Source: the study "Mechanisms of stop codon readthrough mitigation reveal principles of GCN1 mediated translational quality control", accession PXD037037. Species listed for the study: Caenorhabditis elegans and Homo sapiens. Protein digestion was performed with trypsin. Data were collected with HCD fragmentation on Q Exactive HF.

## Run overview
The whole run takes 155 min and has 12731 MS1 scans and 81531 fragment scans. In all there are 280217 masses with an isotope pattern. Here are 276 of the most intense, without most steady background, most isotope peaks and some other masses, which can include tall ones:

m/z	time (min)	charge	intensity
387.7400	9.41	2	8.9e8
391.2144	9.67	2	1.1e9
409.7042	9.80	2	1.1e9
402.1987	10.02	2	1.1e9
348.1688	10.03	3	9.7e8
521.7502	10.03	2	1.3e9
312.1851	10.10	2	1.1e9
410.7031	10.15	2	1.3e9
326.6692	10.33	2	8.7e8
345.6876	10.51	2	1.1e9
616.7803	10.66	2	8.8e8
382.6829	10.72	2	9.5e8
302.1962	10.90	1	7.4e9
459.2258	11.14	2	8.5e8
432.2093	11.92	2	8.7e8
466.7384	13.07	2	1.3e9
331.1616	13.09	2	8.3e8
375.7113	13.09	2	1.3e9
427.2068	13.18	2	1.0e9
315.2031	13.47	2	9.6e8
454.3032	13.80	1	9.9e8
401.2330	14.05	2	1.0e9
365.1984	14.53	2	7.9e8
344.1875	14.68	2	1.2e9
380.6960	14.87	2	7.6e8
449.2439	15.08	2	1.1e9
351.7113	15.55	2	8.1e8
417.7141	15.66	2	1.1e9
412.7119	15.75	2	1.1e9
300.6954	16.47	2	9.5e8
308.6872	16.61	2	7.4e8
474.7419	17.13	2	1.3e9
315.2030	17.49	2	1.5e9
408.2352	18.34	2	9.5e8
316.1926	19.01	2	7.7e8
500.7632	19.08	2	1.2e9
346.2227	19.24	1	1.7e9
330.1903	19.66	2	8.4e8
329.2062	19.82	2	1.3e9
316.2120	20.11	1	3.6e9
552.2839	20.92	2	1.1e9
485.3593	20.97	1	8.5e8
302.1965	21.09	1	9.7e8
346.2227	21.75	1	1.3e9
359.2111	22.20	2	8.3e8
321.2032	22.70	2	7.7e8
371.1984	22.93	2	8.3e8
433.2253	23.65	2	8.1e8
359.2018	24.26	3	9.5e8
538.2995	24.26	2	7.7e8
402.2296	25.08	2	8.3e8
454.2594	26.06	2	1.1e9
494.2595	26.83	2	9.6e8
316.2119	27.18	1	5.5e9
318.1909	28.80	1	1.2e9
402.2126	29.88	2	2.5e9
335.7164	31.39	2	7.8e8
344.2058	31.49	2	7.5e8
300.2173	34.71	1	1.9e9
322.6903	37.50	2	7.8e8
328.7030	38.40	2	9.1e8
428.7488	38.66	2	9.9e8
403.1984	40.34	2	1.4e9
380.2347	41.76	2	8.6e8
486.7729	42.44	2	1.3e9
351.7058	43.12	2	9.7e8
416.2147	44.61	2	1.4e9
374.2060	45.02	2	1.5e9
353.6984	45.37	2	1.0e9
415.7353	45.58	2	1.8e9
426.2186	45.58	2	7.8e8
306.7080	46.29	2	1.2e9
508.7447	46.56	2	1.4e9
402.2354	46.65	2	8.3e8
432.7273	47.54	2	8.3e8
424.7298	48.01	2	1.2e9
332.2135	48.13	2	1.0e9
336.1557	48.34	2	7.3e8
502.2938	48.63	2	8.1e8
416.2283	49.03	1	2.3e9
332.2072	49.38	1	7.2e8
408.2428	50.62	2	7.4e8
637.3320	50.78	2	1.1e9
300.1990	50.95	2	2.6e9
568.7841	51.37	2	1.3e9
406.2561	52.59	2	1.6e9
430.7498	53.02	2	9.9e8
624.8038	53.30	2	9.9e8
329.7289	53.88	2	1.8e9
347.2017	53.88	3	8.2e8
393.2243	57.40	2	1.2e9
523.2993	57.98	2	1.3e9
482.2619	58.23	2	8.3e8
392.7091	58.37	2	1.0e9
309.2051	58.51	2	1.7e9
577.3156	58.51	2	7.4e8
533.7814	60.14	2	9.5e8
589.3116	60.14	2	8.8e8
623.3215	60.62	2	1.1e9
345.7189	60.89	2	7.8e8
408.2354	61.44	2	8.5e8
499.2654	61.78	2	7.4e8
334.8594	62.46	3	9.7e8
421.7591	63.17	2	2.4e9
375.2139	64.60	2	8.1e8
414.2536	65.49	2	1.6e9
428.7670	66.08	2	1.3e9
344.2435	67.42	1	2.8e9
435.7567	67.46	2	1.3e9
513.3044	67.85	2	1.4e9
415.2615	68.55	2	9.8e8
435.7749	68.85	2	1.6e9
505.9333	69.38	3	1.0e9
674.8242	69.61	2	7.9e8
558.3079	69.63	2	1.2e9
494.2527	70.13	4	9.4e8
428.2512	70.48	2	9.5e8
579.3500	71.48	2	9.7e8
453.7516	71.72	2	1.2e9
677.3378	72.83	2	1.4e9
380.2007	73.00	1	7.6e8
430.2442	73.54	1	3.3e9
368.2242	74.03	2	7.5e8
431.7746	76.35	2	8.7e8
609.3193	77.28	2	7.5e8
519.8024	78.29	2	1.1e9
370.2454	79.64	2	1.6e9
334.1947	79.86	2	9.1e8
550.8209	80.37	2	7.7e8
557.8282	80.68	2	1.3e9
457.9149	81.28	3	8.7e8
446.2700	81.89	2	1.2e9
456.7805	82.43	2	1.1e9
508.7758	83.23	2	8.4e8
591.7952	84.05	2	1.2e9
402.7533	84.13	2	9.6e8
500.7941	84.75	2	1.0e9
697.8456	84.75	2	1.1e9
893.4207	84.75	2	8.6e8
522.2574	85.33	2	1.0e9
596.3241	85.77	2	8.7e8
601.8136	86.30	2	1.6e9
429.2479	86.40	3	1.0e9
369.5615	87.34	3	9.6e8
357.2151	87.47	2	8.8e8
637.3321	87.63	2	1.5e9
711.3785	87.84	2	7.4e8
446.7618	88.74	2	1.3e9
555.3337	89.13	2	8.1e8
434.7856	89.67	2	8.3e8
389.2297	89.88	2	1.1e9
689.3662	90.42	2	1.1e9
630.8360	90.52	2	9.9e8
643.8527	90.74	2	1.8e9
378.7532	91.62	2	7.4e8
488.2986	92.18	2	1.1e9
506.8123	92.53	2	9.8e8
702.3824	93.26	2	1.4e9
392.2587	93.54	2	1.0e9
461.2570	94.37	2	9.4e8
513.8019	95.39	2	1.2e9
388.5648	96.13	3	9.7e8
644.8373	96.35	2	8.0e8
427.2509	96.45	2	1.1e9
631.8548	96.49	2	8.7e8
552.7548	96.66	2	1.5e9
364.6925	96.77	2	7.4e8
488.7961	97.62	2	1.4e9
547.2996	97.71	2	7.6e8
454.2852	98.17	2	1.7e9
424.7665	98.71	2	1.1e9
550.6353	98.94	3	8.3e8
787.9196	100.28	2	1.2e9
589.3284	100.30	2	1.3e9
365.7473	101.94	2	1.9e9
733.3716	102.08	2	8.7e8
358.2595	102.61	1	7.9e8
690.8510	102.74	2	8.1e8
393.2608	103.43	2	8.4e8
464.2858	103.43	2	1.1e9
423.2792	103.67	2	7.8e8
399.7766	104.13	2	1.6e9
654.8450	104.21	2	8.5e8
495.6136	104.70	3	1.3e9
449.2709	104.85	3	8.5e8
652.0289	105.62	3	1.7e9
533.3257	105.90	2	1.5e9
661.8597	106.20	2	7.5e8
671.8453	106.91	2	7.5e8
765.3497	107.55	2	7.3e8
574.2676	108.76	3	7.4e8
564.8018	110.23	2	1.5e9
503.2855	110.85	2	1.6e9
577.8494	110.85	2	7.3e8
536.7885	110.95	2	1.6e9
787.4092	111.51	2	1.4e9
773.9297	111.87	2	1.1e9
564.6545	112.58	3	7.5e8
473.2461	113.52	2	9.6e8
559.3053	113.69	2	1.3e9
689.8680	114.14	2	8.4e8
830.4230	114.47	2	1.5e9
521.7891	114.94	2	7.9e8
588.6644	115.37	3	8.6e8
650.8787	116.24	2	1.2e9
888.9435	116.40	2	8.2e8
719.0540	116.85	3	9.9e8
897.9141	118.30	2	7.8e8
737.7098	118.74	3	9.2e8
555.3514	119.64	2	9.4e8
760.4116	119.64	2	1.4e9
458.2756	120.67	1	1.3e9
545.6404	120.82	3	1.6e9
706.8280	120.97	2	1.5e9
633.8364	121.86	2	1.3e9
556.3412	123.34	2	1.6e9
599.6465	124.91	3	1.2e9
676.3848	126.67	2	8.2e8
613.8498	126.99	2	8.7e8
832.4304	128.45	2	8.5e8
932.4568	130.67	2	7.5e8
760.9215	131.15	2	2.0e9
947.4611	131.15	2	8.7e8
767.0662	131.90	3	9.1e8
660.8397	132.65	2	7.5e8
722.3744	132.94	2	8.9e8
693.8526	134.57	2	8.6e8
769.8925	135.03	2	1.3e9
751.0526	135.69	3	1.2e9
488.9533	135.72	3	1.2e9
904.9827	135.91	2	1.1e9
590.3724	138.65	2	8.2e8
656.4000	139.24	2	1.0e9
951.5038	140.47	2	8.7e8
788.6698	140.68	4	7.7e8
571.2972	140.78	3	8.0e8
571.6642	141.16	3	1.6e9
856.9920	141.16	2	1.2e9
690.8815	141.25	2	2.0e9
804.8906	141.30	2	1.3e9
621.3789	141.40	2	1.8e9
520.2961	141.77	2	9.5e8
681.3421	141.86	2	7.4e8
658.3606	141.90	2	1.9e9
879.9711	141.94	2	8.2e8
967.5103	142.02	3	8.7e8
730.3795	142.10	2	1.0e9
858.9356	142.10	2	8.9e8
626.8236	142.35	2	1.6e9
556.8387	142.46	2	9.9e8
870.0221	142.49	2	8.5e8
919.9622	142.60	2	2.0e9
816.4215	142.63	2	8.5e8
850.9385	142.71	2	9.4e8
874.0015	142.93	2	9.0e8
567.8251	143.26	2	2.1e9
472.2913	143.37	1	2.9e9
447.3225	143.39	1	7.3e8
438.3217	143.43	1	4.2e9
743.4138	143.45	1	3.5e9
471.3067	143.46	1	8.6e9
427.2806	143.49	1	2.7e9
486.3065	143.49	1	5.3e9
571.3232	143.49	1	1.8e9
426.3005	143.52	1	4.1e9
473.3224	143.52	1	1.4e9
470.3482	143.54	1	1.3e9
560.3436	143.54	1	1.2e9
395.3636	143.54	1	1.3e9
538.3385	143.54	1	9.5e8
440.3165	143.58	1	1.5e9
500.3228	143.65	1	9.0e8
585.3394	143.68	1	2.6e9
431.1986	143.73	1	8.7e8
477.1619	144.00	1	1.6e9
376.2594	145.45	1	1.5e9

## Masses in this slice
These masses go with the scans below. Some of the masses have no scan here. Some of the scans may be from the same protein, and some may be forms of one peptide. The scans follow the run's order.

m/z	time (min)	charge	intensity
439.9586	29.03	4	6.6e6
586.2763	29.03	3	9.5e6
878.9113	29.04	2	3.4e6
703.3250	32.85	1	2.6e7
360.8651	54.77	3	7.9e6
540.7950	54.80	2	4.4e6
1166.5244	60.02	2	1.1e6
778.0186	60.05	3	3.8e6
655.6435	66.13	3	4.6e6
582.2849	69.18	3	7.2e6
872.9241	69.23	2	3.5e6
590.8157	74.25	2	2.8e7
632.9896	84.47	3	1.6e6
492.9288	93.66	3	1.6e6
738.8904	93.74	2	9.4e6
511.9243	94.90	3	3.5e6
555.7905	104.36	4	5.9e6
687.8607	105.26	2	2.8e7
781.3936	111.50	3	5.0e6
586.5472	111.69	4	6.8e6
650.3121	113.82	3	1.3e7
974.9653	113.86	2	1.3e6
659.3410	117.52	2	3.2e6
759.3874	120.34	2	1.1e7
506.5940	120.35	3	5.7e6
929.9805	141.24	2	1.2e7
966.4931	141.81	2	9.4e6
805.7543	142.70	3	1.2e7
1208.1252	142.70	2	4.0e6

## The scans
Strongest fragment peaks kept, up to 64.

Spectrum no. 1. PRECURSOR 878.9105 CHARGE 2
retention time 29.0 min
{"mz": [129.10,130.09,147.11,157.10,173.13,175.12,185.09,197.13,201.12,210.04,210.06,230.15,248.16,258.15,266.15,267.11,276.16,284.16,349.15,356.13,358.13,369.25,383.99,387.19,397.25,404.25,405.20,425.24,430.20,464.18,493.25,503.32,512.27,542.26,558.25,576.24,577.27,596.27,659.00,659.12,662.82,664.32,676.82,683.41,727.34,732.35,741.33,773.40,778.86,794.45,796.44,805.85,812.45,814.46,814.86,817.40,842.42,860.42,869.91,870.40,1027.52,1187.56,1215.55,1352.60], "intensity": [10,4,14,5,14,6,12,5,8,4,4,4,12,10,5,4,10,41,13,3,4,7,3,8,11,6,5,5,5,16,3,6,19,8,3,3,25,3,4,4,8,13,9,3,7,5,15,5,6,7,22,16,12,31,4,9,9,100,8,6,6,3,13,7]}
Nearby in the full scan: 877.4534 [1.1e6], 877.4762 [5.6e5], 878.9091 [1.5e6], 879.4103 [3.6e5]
Labelled peaks: y(1) +K (147.11); y(2) +E (276.16); y(3) +E (405.20); y(4) +H (542.26); y(8) (1027.52); y(11)^2 +AND (664.32); y(13)^2 +ND (778.86); b(2) +SL (201.12); b(4) +ND (430.20); b(11) (1215.55); b(12) +H (1352.60); b(12)^2 (676.82); b(13)^2 +E (741.33); b(14)^2 +E (805.85); y(1)-H2O (129.10); y(1)-NH3 (130.09); y(2)-H2O (258.15); y(3)-H2O (387.19); a(2) (173.13); a(11) (1187.56); p-H2O^2 (869.91); p-NH3^2 (870.40)
What it could be: {"SLNDANDRLSEHEEK": "99%"}
Source protein: Myosin-1 (myo-1, P02567)

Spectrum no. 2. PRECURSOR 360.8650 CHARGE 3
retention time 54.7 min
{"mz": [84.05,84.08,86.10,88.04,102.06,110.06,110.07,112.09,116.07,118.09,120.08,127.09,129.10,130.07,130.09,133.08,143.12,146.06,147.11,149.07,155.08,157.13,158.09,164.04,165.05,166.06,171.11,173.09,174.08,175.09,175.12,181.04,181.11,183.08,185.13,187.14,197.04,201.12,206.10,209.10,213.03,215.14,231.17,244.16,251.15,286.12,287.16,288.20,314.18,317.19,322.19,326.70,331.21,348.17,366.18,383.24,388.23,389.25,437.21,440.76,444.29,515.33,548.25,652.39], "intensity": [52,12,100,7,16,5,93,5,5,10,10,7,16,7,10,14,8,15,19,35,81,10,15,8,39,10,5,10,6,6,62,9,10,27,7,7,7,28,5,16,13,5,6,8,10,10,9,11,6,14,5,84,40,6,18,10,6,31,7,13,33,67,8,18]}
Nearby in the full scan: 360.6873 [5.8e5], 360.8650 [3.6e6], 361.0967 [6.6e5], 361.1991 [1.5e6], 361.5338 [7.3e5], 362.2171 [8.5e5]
Labelled peaks: y(1) +R (175.12); y(3) +GV (331.21); y(4) +L (444.29); y(5) +A (515.33); y(6) +H (652.39); y(6)^2 (326.70); y(7)^2 +I (383.24); y(8)^2 +D (440.76); y(1)-NH3 (158.09); y(3)-NH3 (314.18); b(2)-H2O (183.08); b(5)-H2O (548.25); a(1) (102.06); a(2) (173.09); int(LG-CO) (143.12); int(AL-CO) (157.13); int(LG) (171.11); int(HA-CO) (181.11); int(AL) (185.13); int(HA) (209.10); int(IH) (251.15); int(IHA) (322.19); int(DIH) (366.18); int(ADIH) (437.21); imm(E-H2O) (84.05); imm(L/I) (86.10); imm(D) (88.04); imm(H) (110.07); imm(R-NH3) (112.09)
What it could be: {"EADIHALGVR": "99%"}
Source protein: Myosin-1 (myo-1, P02567)

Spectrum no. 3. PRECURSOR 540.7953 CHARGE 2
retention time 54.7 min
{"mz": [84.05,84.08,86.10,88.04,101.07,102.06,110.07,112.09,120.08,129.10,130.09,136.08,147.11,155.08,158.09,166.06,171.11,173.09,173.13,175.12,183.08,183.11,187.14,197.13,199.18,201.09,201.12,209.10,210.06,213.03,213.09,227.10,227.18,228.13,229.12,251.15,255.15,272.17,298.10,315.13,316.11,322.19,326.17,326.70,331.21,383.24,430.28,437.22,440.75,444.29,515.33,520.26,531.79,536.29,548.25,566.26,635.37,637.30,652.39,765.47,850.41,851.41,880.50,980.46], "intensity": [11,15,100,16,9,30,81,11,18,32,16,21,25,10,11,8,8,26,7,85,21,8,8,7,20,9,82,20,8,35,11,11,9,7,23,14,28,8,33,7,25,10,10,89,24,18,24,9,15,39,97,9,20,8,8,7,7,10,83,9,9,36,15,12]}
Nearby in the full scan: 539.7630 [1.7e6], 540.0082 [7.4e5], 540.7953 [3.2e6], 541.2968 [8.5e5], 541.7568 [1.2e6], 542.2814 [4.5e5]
Same neutral mass as scan 2, in a different charge state and at about the same time. Recurring here: scan 2's y(1), y(3), y(4), y(5), y(6), y(6)^2, y(7)^2 and y(8)^2.
Labelled peaks: y(1) +R (175.12); y(3) +GV (331.21); y(4) +L (444.29); y(5) +A (515.33); y(6) +H (652.39); y(6)^2 (326.70); y(7) +I (765.47); y(7)^2 (383.24); y(8) +D (880.50); y(8)^2 (440.75); b(2) +EA (201.09); b(3) +D (316.11); b(5) +IH (566.26); b(6) +A (637.30); y(1)-NH3 (158.09); y(6)-NH3 (635.37); b(2)-H2O (183.08); b(3)-H2O (298.10); b(5)-H2O (548.25); a(1) (102.06); a(2) (173.09); p-H2O^2 (531.79); int(LG) (171.11); int(DI-CO) (201.12); int(HA) (209.10); int(DI) (229.12); int(IH) (251.15); int(IHA) (322.19); int(ADIH) (437.22); imm(E-H2O) (84.05); imm(L/I) (86.10); imm(D) (88.04); imm(H) (110.07); imm(R-NH3) (112.09)
What it could be: {"EADIHALGVR": "99%"}
Source protein: Myosin-1 (myo-1, P02567)

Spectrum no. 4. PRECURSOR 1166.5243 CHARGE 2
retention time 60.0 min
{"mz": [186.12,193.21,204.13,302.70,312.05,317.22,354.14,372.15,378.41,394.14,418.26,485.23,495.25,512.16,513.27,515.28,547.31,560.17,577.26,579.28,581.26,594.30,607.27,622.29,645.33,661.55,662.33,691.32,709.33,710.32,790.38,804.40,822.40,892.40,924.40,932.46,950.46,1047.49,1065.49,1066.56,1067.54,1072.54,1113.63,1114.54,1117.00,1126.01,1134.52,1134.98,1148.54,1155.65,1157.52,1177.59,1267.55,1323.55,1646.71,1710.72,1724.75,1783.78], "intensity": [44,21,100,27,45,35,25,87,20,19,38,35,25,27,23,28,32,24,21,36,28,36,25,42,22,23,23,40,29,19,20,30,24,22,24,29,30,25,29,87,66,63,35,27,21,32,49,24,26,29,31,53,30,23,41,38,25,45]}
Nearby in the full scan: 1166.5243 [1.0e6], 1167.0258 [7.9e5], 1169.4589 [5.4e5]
Labelled peaks: y(2) +GK (204.13); y(3) +I (317.22); y(4) +T (418.26); y(5) +E (547.31); y(6) +D (662.33); y(11) (1267.55); y(15) (1710.72); y(16)^2 +H (924.40); b(3) +ENQ (372.15); b(4) +I (485.23); b(5) +H (622.29); b(6) +S (709.33); b(7) +L (822.40); b(8) +Q (950.46); b(9) +D (1065.49); y(2)-H2O (186.12); y(16)-CH4SO^2 (892.40); b(3)-H2O (354.14); b(6)-H2O (691.32); b(7)-H2O (804.40); b(8)-H2O (932.46); b(9)-H2O (1047.49); b(11)-H2O (1323.55); p-CH4SO^2 (1134.52); p-H2O^2 (1157.52)
What it could be: {"ENQIHSLQDEM(ox)NSQDETIGK": "99%"}
Source protein: Myosin-1 (myo-1, P02567)

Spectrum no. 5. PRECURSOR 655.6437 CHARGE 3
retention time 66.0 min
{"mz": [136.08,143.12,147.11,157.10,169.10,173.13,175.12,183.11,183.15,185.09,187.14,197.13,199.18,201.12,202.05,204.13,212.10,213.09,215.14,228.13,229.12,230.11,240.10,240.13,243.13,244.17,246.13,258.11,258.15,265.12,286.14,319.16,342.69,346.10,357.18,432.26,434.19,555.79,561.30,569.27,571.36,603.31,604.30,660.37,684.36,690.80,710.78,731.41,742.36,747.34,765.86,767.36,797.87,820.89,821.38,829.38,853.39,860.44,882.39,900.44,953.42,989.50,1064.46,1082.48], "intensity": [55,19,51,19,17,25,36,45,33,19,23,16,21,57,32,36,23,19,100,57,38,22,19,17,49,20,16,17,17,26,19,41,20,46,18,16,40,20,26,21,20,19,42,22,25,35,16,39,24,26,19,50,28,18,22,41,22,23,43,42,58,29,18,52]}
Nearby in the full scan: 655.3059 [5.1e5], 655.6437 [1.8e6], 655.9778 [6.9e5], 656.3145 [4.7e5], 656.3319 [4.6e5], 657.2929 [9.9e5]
Labelled peaks: y(1) +K (147.11); y(3) +RE (432.26); y(4) +E (561.30); y(5) +V (660.37); y(6) +A (731.41); y(7) +E (860.44); y(8) +E (989.50); y(11)^2 +DEM(ox) (690.80); y(12)^2 +L (747.34); y(13)^2 +T (797.87); b(2) +LE (243.13); b(7) (829.38); y(2)-H2O (258.15); y(14)-NH3^2 (853.39); a(2) (215.14)
What it could be: {"LEQTLDEM(ox)EEAVEREK": "99%"}
Source protein: Myosin-1 (myo-1, P02567)

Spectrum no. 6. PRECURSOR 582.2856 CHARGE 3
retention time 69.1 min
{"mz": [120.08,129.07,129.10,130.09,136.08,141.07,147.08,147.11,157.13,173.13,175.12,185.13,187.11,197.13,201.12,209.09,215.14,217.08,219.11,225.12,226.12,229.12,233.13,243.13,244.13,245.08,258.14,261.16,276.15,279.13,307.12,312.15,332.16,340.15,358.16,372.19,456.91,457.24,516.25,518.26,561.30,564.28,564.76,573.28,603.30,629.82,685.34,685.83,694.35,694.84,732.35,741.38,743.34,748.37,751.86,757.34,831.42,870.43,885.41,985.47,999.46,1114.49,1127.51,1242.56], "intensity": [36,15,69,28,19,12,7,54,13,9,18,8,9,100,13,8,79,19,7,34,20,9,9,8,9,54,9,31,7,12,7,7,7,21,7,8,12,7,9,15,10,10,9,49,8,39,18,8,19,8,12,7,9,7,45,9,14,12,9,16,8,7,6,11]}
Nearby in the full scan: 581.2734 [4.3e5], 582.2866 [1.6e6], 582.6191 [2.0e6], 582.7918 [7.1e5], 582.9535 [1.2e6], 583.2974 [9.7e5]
Labelled peaks: y(1) +K (147.11); y(2) +N (261.16); y(4) +EQ (518.26); y(8)^2 (516.25); y(9)^2 +N (573.28); y(10)^2 +L (629.82); y(11)^2 +E (694.35); y(12)^2 +D (751.86); b(2) +EL (243.13); b(3) +D (358.16); y(1)-H2O (129.10); y(1)-NH3 (130.09); y(2)-NH3 (244.13); y(3)-NH3 (372.19); y(9)-H2O^2 (564.28); y(9)-NH3^2 (564.76); y(11)-H2O^2 (685.34); y(11)-NH3^2 (685.83); y(12)-NH3^2 (743.34); b(2)-H2O (225.12); b(3)-H2O (340.15); a(2) (215.14); int(LD-CO) (201.12); int(DE-CO) (217.08); int(LD) (229.12); int(DE) (245.08)
What it could be: {"ELDELNERLDEQNK": "99%"}
Source protein: Myosin-1 (myo-1, P02567)

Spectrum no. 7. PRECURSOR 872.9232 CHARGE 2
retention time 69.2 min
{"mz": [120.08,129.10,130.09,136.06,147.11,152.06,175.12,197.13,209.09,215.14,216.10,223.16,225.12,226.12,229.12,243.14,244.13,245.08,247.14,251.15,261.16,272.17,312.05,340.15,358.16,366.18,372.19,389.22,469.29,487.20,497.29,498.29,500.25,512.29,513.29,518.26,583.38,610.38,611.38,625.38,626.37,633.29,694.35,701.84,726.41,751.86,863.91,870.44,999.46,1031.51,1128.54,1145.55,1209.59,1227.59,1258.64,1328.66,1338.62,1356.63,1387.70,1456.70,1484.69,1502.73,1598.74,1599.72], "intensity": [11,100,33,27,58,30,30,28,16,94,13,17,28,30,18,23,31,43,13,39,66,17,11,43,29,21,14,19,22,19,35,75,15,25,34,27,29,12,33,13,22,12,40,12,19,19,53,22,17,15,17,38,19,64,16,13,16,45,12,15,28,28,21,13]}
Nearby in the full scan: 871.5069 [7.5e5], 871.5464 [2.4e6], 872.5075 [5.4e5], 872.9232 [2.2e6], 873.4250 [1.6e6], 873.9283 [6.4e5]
The same neutral mass as scan 6, in a different charge state and at about the same time. Recurring here: that scan's b(2), b(3), y(1), y(2), y(4), y(11)^2 and y(12)^2.
Labelled peaks: y(1) +K (147.11); y(2) +N (261.16); y(3) +Q (389.22); y(4) +E (518.26); y(5) +D (633.29); y(8) +ERL (1031.51); y(9) +N (1145.55); y(10) +L (1258.64); y(11) +E (1387.70); y(11)^2 (694.35); y(12) +D (1502.73); y(12)^2 (751.86); b(2) +EL (243.14); b(3) +D (358.16); b(4) +E (487.20); b(8) (999.46); b(8)^2 (500.25); b(10) +LD (1227.59); b(11) +E (1356.63); b(12) +Q (1484.69); b(13) +N (1598.74); y(1)-H2O (129.10); y(1)-NH3 (130.09); y(2)-NH3 (244.13); y(3)-NH3 (372.19); y(9)-NH3 (1128.54); b(2)-H2O (225.12); b(3)-H2O (340.15); b(10)-H2O (1209.59); b(11)-H2O (1338.62); a(2) (215.14); a(12) (1456.70); p-H2O^2 (863.91); int(LD) (229.12); int(DE) (245.08)
What it could be: {"ELDELNERLDEQNK": "99%"}
Source protein: Myosin-1 (myo-1, P02567)

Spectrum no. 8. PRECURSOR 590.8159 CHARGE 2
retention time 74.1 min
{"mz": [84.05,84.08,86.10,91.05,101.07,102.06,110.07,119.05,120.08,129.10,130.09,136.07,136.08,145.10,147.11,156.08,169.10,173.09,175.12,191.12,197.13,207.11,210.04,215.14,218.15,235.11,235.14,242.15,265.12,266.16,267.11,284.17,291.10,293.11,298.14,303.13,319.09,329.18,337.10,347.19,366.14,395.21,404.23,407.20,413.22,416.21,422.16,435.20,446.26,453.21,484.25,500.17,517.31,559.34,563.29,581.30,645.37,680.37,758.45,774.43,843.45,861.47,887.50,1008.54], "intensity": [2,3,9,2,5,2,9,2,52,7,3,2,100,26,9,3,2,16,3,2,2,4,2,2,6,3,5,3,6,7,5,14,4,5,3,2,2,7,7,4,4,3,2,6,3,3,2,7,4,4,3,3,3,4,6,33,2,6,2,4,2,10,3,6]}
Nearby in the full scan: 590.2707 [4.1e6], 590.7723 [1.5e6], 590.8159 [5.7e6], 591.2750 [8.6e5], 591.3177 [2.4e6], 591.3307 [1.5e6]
Labelled peaks: y(1) +K (147.11); y(2) +A (218.15); y(3) +E (347.19); y(4) +V (446.26); y(5) +L (559.34); y(7) +SQ (774.43); y(8) +S (861.47); y(9) +F (1008.54); b(2) +TA (173.09); y(1)-H2O (129.10); y(1)-NH3 (130.09); y(3)-H2O (329.18); a(2) (145.10); int(SSQ) (303.13); int(SSQL) (416.21); imm(E-H2O) (84.05); imm(K-NH3) (84.08); imm(L/I) (86.10); imm(Q) (101.07); imm(E) (102.06); imm(F) (120.08)
What it could be: {"TAFSSQLVEAK": "99%"}
Source protein: Myosin-1 (myo-1, P02567)
Probably mixed in: YEELQITAGR (2+, m/z 590.31): y(1) (175.12); b(2) (293.11); y(4) (404.23); b(3) (422.16); y(5) (517.31); y(7) (758.45); y(8) (887.50)

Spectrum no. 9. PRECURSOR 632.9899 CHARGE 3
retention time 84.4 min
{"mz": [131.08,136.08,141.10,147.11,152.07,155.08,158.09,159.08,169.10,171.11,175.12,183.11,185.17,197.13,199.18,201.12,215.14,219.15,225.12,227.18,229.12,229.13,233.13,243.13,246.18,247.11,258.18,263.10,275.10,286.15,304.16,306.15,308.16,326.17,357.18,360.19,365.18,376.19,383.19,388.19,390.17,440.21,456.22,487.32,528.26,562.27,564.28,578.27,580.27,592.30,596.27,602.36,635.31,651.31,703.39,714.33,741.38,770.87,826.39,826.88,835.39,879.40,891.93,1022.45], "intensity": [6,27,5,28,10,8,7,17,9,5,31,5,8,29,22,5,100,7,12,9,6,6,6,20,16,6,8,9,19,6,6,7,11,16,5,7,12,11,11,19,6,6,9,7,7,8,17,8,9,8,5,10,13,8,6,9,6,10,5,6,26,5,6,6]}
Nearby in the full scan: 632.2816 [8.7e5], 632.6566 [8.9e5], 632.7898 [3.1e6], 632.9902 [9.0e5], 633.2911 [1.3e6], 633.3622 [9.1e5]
Labelled peaks: y(1) +R (175.12); y(9)^2 (592.30); y(11)^2 +ED (714.33); y(12)^2 +I (770.87); y(13)^2 +E (835.39); y(14)^2 +I (891.93); b(2) +II (227.18); y(1)-NH3 (158.09); y(13)-H2O^2 (826.39); y(13)-NH3^2 (826.88); a(2) (199.18)
What it could be: {"IIEIEDELEHERQSR picked at isotope +1": "90%"}
Source protein: Myosin-1 (myo-1, P02567)

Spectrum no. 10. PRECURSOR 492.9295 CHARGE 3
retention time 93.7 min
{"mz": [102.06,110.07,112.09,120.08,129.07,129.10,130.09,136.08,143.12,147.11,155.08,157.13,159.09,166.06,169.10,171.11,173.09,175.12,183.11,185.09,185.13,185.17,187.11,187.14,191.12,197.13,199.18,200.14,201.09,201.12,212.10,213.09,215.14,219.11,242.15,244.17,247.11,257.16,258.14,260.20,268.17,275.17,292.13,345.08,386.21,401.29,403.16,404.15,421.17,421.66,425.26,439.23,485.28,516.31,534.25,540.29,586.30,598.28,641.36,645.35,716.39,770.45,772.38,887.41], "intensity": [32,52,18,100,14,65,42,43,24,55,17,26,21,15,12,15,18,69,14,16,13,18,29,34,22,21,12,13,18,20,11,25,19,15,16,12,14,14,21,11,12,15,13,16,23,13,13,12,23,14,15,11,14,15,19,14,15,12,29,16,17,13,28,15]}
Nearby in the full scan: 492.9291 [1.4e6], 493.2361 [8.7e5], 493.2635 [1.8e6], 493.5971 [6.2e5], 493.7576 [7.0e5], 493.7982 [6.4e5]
Labelled peaks: y(1) +K (147.11); y(2) +Q (275.17); y(4) +LQ (516.31); y(5) +E (645.35); y(6) +A (716.39); b(2) +QY (292.13); b(3) +E (421.17); b(4) +I (534.25); y(1)-H2O (129.10); y(1)-NH3 (130.09); y(2)-H2O (257.16); y(2)-NH3 (258.14); b(3)-H2O (403.16); b(3)-NH3 (404.15); imm(E) (102.06); imm(Y) (136.08)
What it could be: {"QYEIQVAELQQK": "99%"}
Source protein: Myosin-1 (myo-1, P02567)

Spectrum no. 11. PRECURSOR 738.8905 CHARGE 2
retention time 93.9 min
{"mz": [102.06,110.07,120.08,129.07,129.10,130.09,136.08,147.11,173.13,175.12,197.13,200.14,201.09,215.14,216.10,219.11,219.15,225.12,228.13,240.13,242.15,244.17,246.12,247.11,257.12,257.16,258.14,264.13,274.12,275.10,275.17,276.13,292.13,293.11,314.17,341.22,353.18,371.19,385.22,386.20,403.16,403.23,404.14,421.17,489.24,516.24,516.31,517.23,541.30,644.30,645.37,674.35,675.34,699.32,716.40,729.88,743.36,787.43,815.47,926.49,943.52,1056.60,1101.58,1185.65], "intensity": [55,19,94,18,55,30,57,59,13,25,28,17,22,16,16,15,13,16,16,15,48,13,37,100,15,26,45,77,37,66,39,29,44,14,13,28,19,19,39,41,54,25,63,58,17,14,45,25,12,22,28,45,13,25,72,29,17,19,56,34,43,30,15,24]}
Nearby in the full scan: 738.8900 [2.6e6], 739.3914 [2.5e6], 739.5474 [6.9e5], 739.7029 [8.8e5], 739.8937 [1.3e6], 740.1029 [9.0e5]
Same neutral mass as scan 10, at another charge and at about the same time. The peaks in common include that scan's b(2), b(3), y(1), y(2), y(4) and y(6).
Labelled peaks: y(1) +K (147.11); y(2) +Q (275.17); y(3) +Q (403.23); y(4) +L (516.31); y(6) +AE (716.40); y(7) +V (815.47); y(8) +Q (943.52); y(9) +I (1056.60); y(10) +E (1185.65); b(2) +QY (292.13); b(3) +E (421.17); y(1)-H2O (129.10); y(1)-NH3 (130.09); y(2)-H2O (257.16); y(2)-NH3 (258.14); y(3)-H2O (385.22); y(3)-NH3 (386.20); y(8)-NH3 (926.49); b(2)-H2O (274.12); b(2)-NH3 (275.10); b(3)-H2O (403.16); b(3)-NH3 (404.14); b(4)-H2O (516.24); b(4)-NH3 (517.23); b(5)-H2O (644.30); b(6)-H2O (743.36); a(2) (264.13); p-H2O^2 (729.88); int(QV-CO) (200.14); int(AE) (201.09); int(QV) (228.13); int(IQ) (242.15); int(QQ) (257.12); int(YE) (293.11); int(AEL) (314.17); int(IQV) (341.22); int(EIQ-H2O) (353.18); int(EIQ) (371.19); imm(E) (102.06); imm(Y) (136.08)
What it could be: {"QYEIQVAELQQK": "99%"}
Source protein: Myosin-1 (myo-1, P02567)

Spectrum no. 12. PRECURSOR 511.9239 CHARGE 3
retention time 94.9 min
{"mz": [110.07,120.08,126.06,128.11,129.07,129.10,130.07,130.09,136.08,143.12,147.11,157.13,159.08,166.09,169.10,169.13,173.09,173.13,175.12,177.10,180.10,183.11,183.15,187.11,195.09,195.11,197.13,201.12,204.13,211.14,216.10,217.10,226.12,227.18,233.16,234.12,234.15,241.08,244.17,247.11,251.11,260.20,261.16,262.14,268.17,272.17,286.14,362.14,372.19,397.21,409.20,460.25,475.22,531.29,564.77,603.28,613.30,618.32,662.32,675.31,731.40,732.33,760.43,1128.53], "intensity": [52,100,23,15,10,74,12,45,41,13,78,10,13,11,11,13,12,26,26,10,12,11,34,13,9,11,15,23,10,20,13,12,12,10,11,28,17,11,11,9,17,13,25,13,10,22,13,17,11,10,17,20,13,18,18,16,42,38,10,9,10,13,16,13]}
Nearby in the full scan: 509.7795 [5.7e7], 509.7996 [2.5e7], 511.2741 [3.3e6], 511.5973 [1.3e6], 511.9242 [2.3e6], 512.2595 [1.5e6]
Labelled peaks: y(1) +K (147.11); y(2) +N (261.16); y(3)^2 +Q (195.11); y(4) +A (460.25); y(5) +A (531.29); y(6) +S (618.32); y(7) +L (731.40); b(2) +VM(ox) (247.11); b(3) +D (362.14); b(4) +L (475.22); b(5) +Q (603.28); b(6) +E (732.33); y(1)-H2O (129.10); y(1)-NH3 (130.09); y(3)-NH3 (372.19); b(2)-CH4SO (183.11); b(11)-NH3 (1128.53)
What it could be: {"VM(ox)DLQEALSAAQNK": "99%"}
Source protein: Myosin-1 (myo-1, P02567)

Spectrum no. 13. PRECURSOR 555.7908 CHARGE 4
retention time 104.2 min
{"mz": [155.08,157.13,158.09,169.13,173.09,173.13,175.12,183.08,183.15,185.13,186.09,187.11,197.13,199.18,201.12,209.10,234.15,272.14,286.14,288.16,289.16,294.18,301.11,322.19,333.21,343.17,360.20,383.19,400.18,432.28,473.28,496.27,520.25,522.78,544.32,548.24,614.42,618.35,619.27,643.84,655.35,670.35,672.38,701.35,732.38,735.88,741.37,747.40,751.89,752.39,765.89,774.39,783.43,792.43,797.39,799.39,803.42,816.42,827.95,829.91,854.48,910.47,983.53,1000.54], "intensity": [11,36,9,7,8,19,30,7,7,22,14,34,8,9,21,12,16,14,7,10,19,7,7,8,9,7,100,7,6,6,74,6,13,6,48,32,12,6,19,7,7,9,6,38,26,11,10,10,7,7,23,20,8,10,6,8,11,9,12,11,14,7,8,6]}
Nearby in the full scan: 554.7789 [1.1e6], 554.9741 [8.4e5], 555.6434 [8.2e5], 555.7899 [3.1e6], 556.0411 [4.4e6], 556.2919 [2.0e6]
Labelled peaks: y(1) +R (175.12); y(2) +N (289.16); y(3) +A (360.20); y(4) +L (473.28); y(5) +A (544.32); y(6) +Q (672.38); y(13)^2 (735.88); y(14)^2 +L (792.43); y(15)^2 +A (827.95); y(1)-NH3 (158.09); y(2)-NH3 (272.14); y(3)-NH3 (343.17); y(6)-NH3 (655.35); y(14)-H2O^2 (783.43); b(2)-H2O (183.08); b(5)-H2O (548.24); b(10)-H2O^2 (522.78); b(12)-H2O^2 (643.84); b(13)-H2O^2 (701.35); b(14)-H2O^2 (765.89); b(15)-H2O^2 (829.91); a(2) (173.09); int(AL-CO) (157.13); int(AL) (185.13); int(AN) (186.09); int(HA) (209.10); int(IHA) (322.19)
What it could be: {"EADIHALGVRIEDEQALANR": "90%"}
Source protein: Myosin-1 (myo-1, P02567)

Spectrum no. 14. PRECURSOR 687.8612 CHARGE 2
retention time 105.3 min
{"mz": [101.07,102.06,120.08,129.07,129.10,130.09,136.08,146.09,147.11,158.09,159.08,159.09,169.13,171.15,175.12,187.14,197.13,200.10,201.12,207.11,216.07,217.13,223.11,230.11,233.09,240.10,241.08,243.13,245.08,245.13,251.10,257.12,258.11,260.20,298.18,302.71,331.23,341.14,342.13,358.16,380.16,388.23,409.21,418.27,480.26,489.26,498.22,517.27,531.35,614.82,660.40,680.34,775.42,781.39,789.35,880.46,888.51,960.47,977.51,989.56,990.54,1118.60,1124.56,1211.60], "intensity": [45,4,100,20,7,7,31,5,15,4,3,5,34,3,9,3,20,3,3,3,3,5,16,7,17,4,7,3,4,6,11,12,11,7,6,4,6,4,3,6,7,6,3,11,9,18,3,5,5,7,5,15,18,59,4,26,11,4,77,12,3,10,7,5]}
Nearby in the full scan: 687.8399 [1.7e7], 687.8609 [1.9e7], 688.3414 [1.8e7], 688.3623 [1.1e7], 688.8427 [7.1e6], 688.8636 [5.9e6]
Labelled peaks: y(1) +K (147.11); y(2) +I (260.20); y(3) +A (331.23); y(4) +S (418.27); y(5) +L (531.35); y(6) +E (660.40); y(7) +D (775.42); y(8) +I (888.51); y(9) +T (989.56); y(10) +E (1118.60); b(2) +GA (129.07); b(3) +Q (257.12); y(1)-H2O (129.10); y(1)-NH3 (130.09); y(11)-H2O^2 (614.82); b(3)-NH3 (240.10); b(12)-NH3 (1211.60); a(2) (101.07); int(IDE) (358.16); imm(E) (102.06)
What it could be: {"GAQETIDELSAIK": "99%"}
Source protein: Myosin-1 (myo-1, P02567)
Probably mixed in: YSFPVTYENVR (2+, m/z 687.84): y(1) (175.12); b(2) (251.10); y(3) (388.23); y(4) (517.27); y(5) (680.34); y(6) (781.39); y(7) (880.46); y(8) (977.51)

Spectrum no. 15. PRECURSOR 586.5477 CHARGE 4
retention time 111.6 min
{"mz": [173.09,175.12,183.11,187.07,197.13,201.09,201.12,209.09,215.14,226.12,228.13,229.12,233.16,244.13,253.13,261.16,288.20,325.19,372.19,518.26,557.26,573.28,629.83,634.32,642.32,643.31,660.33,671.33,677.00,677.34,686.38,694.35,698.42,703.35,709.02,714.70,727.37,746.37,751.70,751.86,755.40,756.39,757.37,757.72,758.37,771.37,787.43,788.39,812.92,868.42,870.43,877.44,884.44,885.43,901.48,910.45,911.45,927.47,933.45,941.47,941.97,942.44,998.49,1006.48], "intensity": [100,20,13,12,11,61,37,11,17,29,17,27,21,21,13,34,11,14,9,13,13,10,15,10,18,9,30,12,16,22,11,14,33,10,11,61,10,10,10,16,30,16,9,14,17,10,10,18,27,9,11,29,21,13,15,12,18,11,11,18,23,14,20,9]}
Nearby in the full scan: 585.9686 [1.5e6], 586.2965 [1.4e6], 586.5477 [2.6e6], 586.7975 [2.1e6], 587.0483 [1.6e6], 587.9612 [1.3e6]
Labelled peaks: y(2) +NK (261.16); y(4) +EQ (518.26); y(6) +LD (746.37); y(9)^2 +NER (573.28); y(10)^2 +L (629.83); y(11)^2 +E (694.35); y(12)^2 +D (751.86); y(15)^3 +REL (634.32); y(16)^3 +Q (677.00); y(17)^3 +L (714.70); y(18)^3 +E (757.72); b(2) +AE (201.09); b(6) (727.37); y(2)-NH3 (244.13); y(3)-NH3 (372.19); y(15)-H2O^2 (941.97); y(16)-NH3^2 (1006.48); a(2) (173.09)
What it could be: {"AELQRELDELNERLDEQNK picked at isotope +1": "99%"}
Source protein: Myosin-1 (myo-1, P02567)

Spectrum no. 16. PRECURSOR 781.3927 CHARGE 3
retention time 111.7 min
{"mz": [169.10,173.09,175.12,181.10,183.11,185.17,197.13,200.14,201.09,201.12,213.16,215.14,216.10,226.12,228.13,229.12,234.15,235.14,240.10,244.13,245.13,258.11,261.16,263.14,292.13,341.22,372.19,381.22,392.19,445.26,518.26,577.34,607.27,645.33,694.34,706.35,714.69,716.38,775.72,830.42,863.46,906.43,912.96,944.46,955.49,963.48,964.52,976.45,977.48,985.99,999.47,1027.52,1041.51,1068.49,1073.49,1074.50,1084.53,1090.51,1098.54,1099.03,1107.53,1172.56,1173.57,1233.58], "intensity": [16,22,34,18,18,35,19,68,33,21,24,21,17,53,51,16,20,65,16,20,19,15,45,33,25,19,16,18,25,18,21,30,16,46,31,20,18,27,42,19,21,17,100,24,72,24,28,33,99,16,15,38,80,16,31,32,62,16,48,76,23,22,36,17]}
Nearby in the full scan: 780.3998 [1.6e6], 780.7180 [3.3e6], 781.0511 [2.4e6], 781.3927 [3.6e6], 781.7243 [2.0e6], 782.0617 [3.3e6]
Against scan 6, the neutral mass is about 597.32 Da heavier. The peaks in common include that scan's y(2), y(4) and y(11)^2. Moved by the same mass: that scan's b(3) to 955.49 (b(8) here).
Labelled peaks: y(2) +NK (261.16); y(4) +EQ (518.26); y(11)^2 (694.34); b(2) +AE (201.09); b(8) (955.49); b(9) +E (1084.53); b(15)^2 (912.96); b(16)^2 +E (977.48); b(17)^2 +Q (1041.51); b(18)^2 +N (1098.54); y(2)-NH3 (244.13); y(3)-NH3 (372.19); a(2) (173.09); p-NH3^3 (775.72)
What it could be: {"AELQRELDELNERLDEQNK": "90%"}
Source protein: Myosin-1 (myo-1, P02567)

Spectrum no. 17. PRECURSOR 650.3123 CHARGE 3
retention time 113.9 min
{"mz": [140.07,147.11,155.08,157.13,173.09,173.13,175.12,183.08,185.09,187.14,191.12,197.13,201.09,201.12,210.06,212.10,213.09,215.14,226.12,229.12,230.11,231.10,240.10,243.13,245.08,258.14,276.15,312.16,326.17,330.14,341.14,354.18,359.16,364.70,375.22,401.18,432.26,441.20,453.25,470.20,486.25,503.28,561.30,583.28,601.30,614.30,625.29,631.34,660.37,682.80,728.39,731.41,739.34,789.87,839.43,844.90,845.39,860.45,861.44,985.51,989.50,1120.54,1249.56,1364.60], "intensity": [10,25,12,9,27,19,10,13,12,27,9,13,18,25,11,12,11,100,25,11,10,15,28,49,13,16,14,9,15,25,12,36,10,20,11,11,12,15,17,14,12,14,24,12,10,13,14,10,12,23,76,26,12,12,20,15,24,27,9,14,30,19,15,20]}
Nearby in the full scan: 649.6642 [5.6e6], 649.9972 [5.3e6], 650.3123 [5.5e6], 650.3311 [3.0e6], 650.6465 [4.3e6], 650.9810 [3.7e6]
Compared with scan 5, this peptide measures about 15.99 Da lighter. Recurring here: scan 5's b(2), y(1), y(3), y(4), y(5), y(6) and y(7). Moved by the same mass, divided by the ion's charge: that scan's y(11)^2 to 682.80, y(12)^2 to 739.34, y(13)^2 to 789.87.
Labelled peaks: y(1) +K (147.11); y(2) +E (276.15); y(3) +R (432.26); y(4) +E (561.30); y(5) +V (660.37); y(6) +A (731.41); y(7) +E (860.45); y(9) +ME (1120.54); y(10) +E (1249.56); y(10)^2 (625.29); y(11) +D (1364.60); y(11)^2 (682.80); y(12)^2 +L (739.34); y(13)^2 +T (789.87); b(2) +LE (243.13); y(2)-H2O (258.14); y(14)-H2O^2 (844.90); y(14)-NH3^2 (845.39); a(2) (215.14); int(LD-CO) (201.12); int(QT-H2O) (212.10); int(LD) (229.12); int(QT) (230.11); int(DE) (245.08); int(EQT-H2O) (341.14); int(EQT) (359.16)
What it could be: {"LEQTLDEMEEAVEREK": "99%"}
Source protein: Myosin-1 (myo-1, P02567)
Probably mixed in: EAFASLELTEQPQQVEK (3+, m/z 649.66): b(2) (201.09); y(3) (375.22); y(4) (503.28); y(5) (631.34); y(6) (728.39); b(8) (861.44)

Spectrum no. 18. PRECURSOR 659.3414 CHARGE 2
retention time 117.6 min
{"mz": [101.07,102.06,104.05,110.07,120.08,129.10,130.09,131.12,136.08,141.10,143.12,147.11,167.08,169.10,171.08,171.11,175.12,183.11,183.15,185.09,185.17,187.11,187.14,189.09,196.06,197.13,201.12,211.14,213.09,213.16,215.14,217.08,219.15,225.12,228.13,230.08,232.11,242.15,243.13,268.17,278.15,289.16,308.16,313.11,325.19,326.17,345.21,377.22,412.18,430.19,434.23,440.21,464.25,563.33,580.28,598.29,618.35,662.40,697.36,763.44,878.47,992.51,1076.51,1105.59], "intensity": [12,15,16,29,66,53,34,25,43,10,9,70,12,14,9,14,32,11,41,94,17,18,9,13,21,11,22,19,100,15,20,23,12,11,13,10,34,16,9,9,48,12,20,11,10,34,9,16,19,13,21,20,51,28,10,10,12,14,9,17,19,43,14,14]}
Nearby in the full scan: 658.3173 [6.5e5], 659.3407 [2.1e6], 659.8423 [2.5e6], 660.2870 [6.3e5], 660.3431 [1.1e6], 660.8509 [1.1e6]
Labelled peaks: y(1) +K (147.11); y(2) +M (278.15); y(3) +V (377.22); y(4) +S (464.25); y(5) +V (563.33); y(6) +V (662.40); y(7) +T (763.44); y(8) +D (878.47); y(9) +N (992.51); y(10) +L (1105.59); b(2) +DP (213.09); b(3) +L (326.17); b(4) +N (440.21); y(1)-H2O (129.10); y(1)-NH3 (130.09); b(3)-H2O (308.16); a(2) (185.09); int(VS-H2O) (169.10); int(TV-H2O) (183.11); int(PL-CO) (183.15); int(VS) (187.11); int(DT-CO) (189.09); int(TV) (201.12); int(PL) (211.14); int(DT) (217.08); int(LN) (228.13); int(ND) (230.08); int(PLN) (325.19); int(NDTV) (430.19); imm(M) (104.05)
What it could be: {"DPLNDTVVSVMK": "99%"}
Source protein: Myosin-1 (myo-1, P02567)

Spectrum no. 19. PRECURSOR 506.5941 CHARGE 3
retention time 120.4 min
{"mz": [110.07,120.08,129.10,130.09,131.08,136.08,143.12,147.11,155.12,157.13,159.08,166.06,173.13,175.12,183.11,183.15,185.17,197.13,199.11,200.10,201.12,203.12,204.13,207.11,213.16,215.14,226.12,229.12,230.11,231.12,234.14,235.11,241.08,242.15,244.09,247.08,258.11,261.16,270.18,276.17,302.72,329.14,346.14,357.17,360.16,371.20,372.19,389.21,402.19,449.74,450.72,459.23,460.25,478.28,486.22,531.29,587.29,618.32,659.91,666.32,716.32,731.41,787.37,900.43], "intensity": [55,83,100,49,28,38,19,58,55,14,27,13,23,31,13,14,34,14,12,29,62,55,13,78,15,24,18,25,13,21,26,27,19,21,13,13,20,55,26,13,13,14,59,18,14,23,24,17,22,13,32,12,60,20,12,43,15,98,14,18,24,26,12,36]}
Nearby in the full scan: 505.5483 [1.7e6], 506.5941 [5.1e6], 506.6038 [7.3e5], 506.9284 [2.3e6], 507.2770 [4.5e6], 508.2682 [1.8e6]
Against scan 12, the neutral mass is about 15.99 Da lighter. Recurring here: scan 12's y(1), y(2), y(4), y(5), y(6) and y(7). Moved by the same mass: that scan's b(2) to 231.12, b(3) to 346.14, b(4) to 459.23, b(5) to 587.29, b(6) to 716.32.
Labelled peaks: y(1) +K (147.11); y(2) +N (261.16); y(2)^2 (131.08); y(3) +Q (389.21); y(4) +A (460.25); y(5) +A (531.29); y(6) +S (618.32); y(7) +L (731.41); b(2) +VM (231.12); b(3) +D (346.14); b(4) +L (459.23); b(5) +Q (587.29); b(6) +E (716.32); b(7) +A (787.37); y(1)-H2O (129.10); y(1)-NH3 (130.09); y(3)-H2O (371.20); y(3)-NH3 (372.19); a(2) (203.12); int(SAA) (230.11); int(QEA) (329.14); int(DLQ) (357.17); int(MDL) (360.16)
What it could be: {"VMDLQEALSAAQNK": "99%"}
Source protein: Myosin-1 (myo-1, P02567)

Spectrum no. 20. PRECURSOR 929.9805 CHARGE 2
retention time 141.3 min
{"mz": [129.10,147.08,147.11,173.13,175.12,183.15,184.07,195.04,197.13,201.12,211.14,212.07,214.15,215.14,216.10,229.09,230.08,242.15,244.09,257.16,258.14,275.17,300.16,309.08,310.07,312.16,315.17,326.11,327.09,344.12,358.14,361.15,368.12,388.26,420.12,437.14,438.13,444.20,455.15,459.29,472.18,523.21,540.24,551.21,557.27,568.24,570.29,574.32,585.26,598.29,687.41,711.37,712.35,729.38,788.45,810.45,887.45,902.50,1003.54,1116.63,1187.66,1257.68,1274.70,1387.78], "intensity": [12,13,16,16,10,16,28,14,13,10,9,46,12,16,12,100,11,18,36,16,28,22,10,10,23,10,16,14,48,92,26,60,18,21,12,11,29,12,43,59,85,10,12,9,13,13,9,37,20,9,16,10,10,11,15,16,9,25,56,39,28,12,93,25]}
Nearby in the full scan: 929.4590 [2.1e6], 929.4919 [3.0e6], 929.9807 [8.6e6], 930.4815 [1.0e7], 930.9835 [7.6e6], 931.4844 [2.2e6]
Labelled peaks: y(1) +K (147.11); y(2) +Q (275.17); y(3) +L (388.26); y(4) +A (459.29); y(5) +D (574.32); y(6) +L (687.41); y(7) +T (788.45); y(8) +N (902.50); y(9) +T (1003.54); y(10) +L (1116.63); y(11) +A (1187.66); y(12) +S (1274.70); y(13) +I (1387.78); b(2) +NN (229.09); b(3) +D (344.12); b(4) +Q (472.18); b(5) +I (585.26); y(1)-H2O (129.10); y(2)-H2O (257.16); y(2)-NH3 (258.14); y(12)-NH3 (1257.68); b(2)-NH3 (212.07); b(3)-H2O (326.11); b(3)-NH3 (327.09); b(4)-NH3 (455.15); b(5)-NH3 (568.24); a(5) (557.27); int(IS-CO) (173.13); int(LT-H2O) (197.13); int(IS) (201.12); int(QI-CO) (214.15); int(LT) (215.14); int(TN) (216.10); int(ND) (230.08); int(QI) (242.15); int(DQ) (244.09); int(LDA) (300.16); int(NDQ) (358.14)
What it could be: {"NNDQISALTNTLDALQK": "99%"}
Source protein: Myosin-1 (myo-1, P02567)

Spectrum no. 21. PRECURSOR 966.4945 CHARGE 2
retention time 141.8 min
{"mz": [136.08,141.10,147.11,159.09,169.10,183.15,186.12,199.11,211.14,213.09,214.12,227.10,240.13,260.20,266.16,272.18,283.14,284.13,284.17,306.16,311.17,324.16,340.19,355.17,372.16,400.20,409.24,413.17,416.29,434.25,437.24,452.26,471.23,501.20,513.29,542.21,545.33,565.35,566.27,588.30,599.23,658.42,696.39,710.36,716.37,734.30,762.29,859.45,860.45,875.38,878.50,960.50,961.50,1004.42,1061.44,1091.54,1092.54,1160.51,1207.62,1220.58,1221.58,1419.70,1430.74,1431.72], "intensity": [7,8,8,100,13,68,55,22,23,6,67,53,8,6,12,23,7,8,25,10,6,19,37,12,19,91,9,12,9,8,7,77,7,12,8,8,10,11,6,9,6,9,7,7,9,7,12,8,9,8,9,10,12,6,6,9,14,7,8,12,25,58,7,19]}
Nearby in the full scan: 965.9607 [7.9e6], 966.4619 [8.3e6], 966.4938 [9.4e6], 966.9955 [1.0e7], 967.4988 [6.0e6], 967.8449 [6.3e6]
Labelled peaks: y(1) +K (147.11); y(2) +I (260.20); y(4) +GV (416.29); y(5) +E (545.33); y(6) +I (658.42); y(8) +GY (878.50); y(11) +AEE (1207.62); y(13) +PD (1419.70); y(13)^2 (710.36); b(2) +NV (214.12); b(3) +W (400.20); b(4) +I (513.29); a(2) (186.12); int(PDA) (284.13); int(PDAE) (413.17); int(PDAEEG) (599.23); imm(Y) (136.08); imm(W) (159.09)
What it could be: {"NVWIPDAEEGYIEGVIK": "99%"}
Source protein: Myosin-1 (myo-1, P02567)

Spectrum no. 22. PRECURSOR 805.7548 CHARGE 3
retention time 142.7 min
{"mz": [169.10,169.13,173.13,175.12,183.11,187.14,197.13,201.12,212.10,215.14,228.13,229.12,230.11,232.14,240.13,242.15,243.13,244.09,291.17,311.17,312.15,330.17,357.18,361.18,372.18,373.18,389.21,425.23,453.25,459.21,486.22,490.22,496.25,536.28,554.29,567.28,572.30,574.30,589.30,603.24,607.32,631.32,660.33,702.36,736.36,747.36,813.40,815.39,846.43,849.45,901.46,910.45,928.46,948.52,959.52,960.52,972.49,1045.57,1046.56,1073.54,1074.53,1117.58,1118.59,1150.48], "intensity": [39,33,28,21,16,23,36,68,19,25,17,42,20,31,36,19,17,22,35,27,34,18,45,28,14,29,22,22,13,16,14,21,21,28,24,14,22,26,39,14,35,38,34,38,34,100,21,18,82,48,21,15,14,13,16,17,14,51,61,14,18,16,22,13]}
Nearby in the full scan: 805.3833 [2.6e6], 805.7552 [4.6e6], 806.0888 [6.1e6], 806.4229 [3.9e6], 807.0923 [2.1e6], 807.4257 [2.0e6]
Labelled peaks: y(4) (389.21); y(5) +F (536.28); y(6) +A (607.32); y(7) +E (736.36); y(8) +L (849.45); y(9) +V (948.52); y(10) +P (1045.57); b(2) +EV (229.12); b(3) +T (330.17); b(5) +LE (572.30); b(7) +DQ (815.39); b(8) +I (928.46); b(3)-H2O (312.15); b(5)-H2O (554.29); b(8)-H2O (910.45); a(2) (201.12); int(NPV) (311.17); int(DQI) (357.18); int(TLED) (459.21); int(LEDQ) (486.22)
What it could be: {"EVTLEDQIVQTNPVLEAFGNAK": "99%"}
Source protein: Myosin-1 (myo-1, P02567)
Probably mixed in: SASEM(ox)VLADDNFASIVSAVEEGR (3+, m/z 805.05): y(1) (175.12); y(2) (232.14); y(3) (361.18); y(4) (490.22); y(5) (589.30); y(6) (660.33); y(7) (747.36); y(8) (846.43); y(9) (959.52)

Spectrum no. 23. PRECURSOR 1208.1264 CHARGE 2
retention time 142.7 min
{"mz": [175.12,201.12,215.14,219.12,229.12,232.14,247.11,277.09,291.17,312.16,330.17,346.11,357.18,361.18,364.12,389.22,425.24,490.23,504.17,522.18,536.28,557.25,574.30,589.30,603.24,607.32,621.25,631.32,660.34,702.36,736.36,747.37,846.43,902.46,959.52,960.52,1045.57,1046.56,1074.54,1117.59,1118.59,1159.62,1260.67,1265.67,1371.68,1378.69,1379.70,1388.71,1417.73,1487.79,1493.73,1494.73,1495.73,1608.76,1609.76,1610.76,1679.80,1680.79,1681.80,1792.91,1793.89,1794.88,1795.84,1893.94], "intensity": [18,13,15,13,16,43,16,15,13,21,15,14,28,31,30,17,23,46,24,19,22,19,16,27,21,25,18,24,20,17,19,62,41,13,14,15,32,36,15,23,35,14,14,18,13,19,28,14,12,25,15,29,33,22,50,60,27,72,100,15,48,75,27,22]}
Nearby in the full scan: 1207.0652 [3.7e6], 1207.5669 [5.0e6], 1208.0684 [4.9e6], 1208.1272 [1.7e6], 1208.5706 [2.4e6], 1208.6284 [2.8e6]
The same neutral mass as scan 22, at another charge and at about the same time. Shared peaks include that scan's b(2), b(3), y(4), y(5), y(6), y(7) and y(10).
Labelled peaks: y(4) (389.22); y(5) +F (536.28); y(6) +A (607.32); y(7) +E (736.36); y(10) +PVL (1045.57); y(11) +N (1159.62); y(12) +T (1260.67); y(13) +Q (1388.71); y(14) +V (1487.79); b(2) +EV (229.12); b(3) +T (330.17); y(13)-NH3 (1371.68); b(3)-H2O (312.16); b(4)-H2O (425.24); a(2) (201.12)
What it could be: {"EVTLEDQIVQTNPVLEAFGNAK": "99%"}
Source protein: Myosin-1 (myo-1, P02567)
Probably mixed in: SASEM(ox)VLADDNFASIVSAVEEGR (2+, m/z 1207.07): y(1) (175.12); y(2) (232.14); y(3) (361.18); y(4) (490.23); y(5) (589.30); b(6) (621.25); y(6) (660.34); y(7) (747.37); y(8) (846.43); y(9) (959.52); y(10) (1046.56); y(11) (1117.59); y(13) (1378.69); y(14) (1493.73); y(15) (1608.76); y(16) (1679.80)

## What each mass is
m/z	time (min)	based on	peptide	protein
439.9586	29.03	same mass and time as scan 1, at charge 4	SLNDANDRLSEHEEK	myo-1
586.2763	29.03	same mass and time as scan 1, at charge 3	SLNDANDRLSEHEEK	myo-1
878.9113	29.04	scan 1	SLNDANDRLSEHEEK	myo-1
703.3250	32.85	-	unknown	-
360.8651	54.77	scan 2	EADIHALGVR	myo-1
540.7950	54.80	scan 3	EADIHALGVR	myo-1
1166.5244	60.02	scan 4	ENQIHSLQDEM(ox)NSQDETIGK	myo-1
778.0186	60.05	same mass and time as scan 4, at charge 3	ENQIHSLQDEM(ox)NSQDETIGK	myo-1
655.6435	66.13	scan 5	LEQTLDEM(ox)EEAVEREK	myo-1
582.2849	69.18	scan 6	ELDELNERLDEQNK	myo-1
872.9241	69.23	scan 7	ELDELNERLDEQNK	myo-1
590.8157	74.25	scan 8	TAFSSQLVEAK	myo-1
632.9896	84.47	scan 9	IIEIEDELEHERQSR picked at isotope +1	myo-1
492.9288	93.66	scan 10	QYEIQVAELQQK	myo-1
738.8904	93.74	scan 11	QYEIQVAELQQK	myo-1
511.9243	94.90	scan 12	VM(ox)DLQEALSAAQNK	myo-1
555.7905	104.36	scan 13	EADIHALGVRIEDEQALANR	myo-1
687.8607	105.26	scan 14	GAQETIDELSAIK	myo-1
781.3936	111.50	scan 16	AELQRELDELNERLDEQNK	myo-1
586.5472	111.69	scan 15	AELQRELDELNERLDEQNK picked at isotope +1	myo-1
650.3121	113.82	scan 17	LEQTLDEMEEAVEREK	myo-1
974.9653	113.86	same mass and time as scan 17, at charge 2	LEQTLDEMEEAVEREK	myo-1
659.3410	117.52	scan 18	DPLNDTVVSVMK	myo-1
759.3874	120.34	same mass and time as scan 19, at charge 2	VMDLQEALSAAQNK	myo-1
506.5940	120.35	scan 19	VMDLQEALSAAQNK	myo-1
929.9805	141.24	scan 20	NNDQISALTNTLDALQK	myo-1
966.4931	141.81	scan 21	NVWIPDAEEGYIEGVIK	myo-1
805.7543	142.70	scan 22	EVTLEDQIVQTNPVLEAFGNAK	myo-1
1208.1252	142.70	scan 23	EVTLEDQIVQTNPVLEAFGNAK	myo-1

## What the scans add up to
- Scans 1, 2, 3, 4, 5, 6, 7, 8, 9, 10, 11, 12, 13, 14, 15, 16, 17, 18, 19, 20, 21, 22 and 23: 16 peptides of Myosin-1 (myo-1, P02567). These scans cover residues 34-50, 211-232, 599-610, 925-939, 979-998, 1034-1049, 1068-1080, 1091-1110, 1122-1136, 1144-1162, 1203-1219, 1258-1269, 1313-1323 and 1404-1417 of its 1938 residues.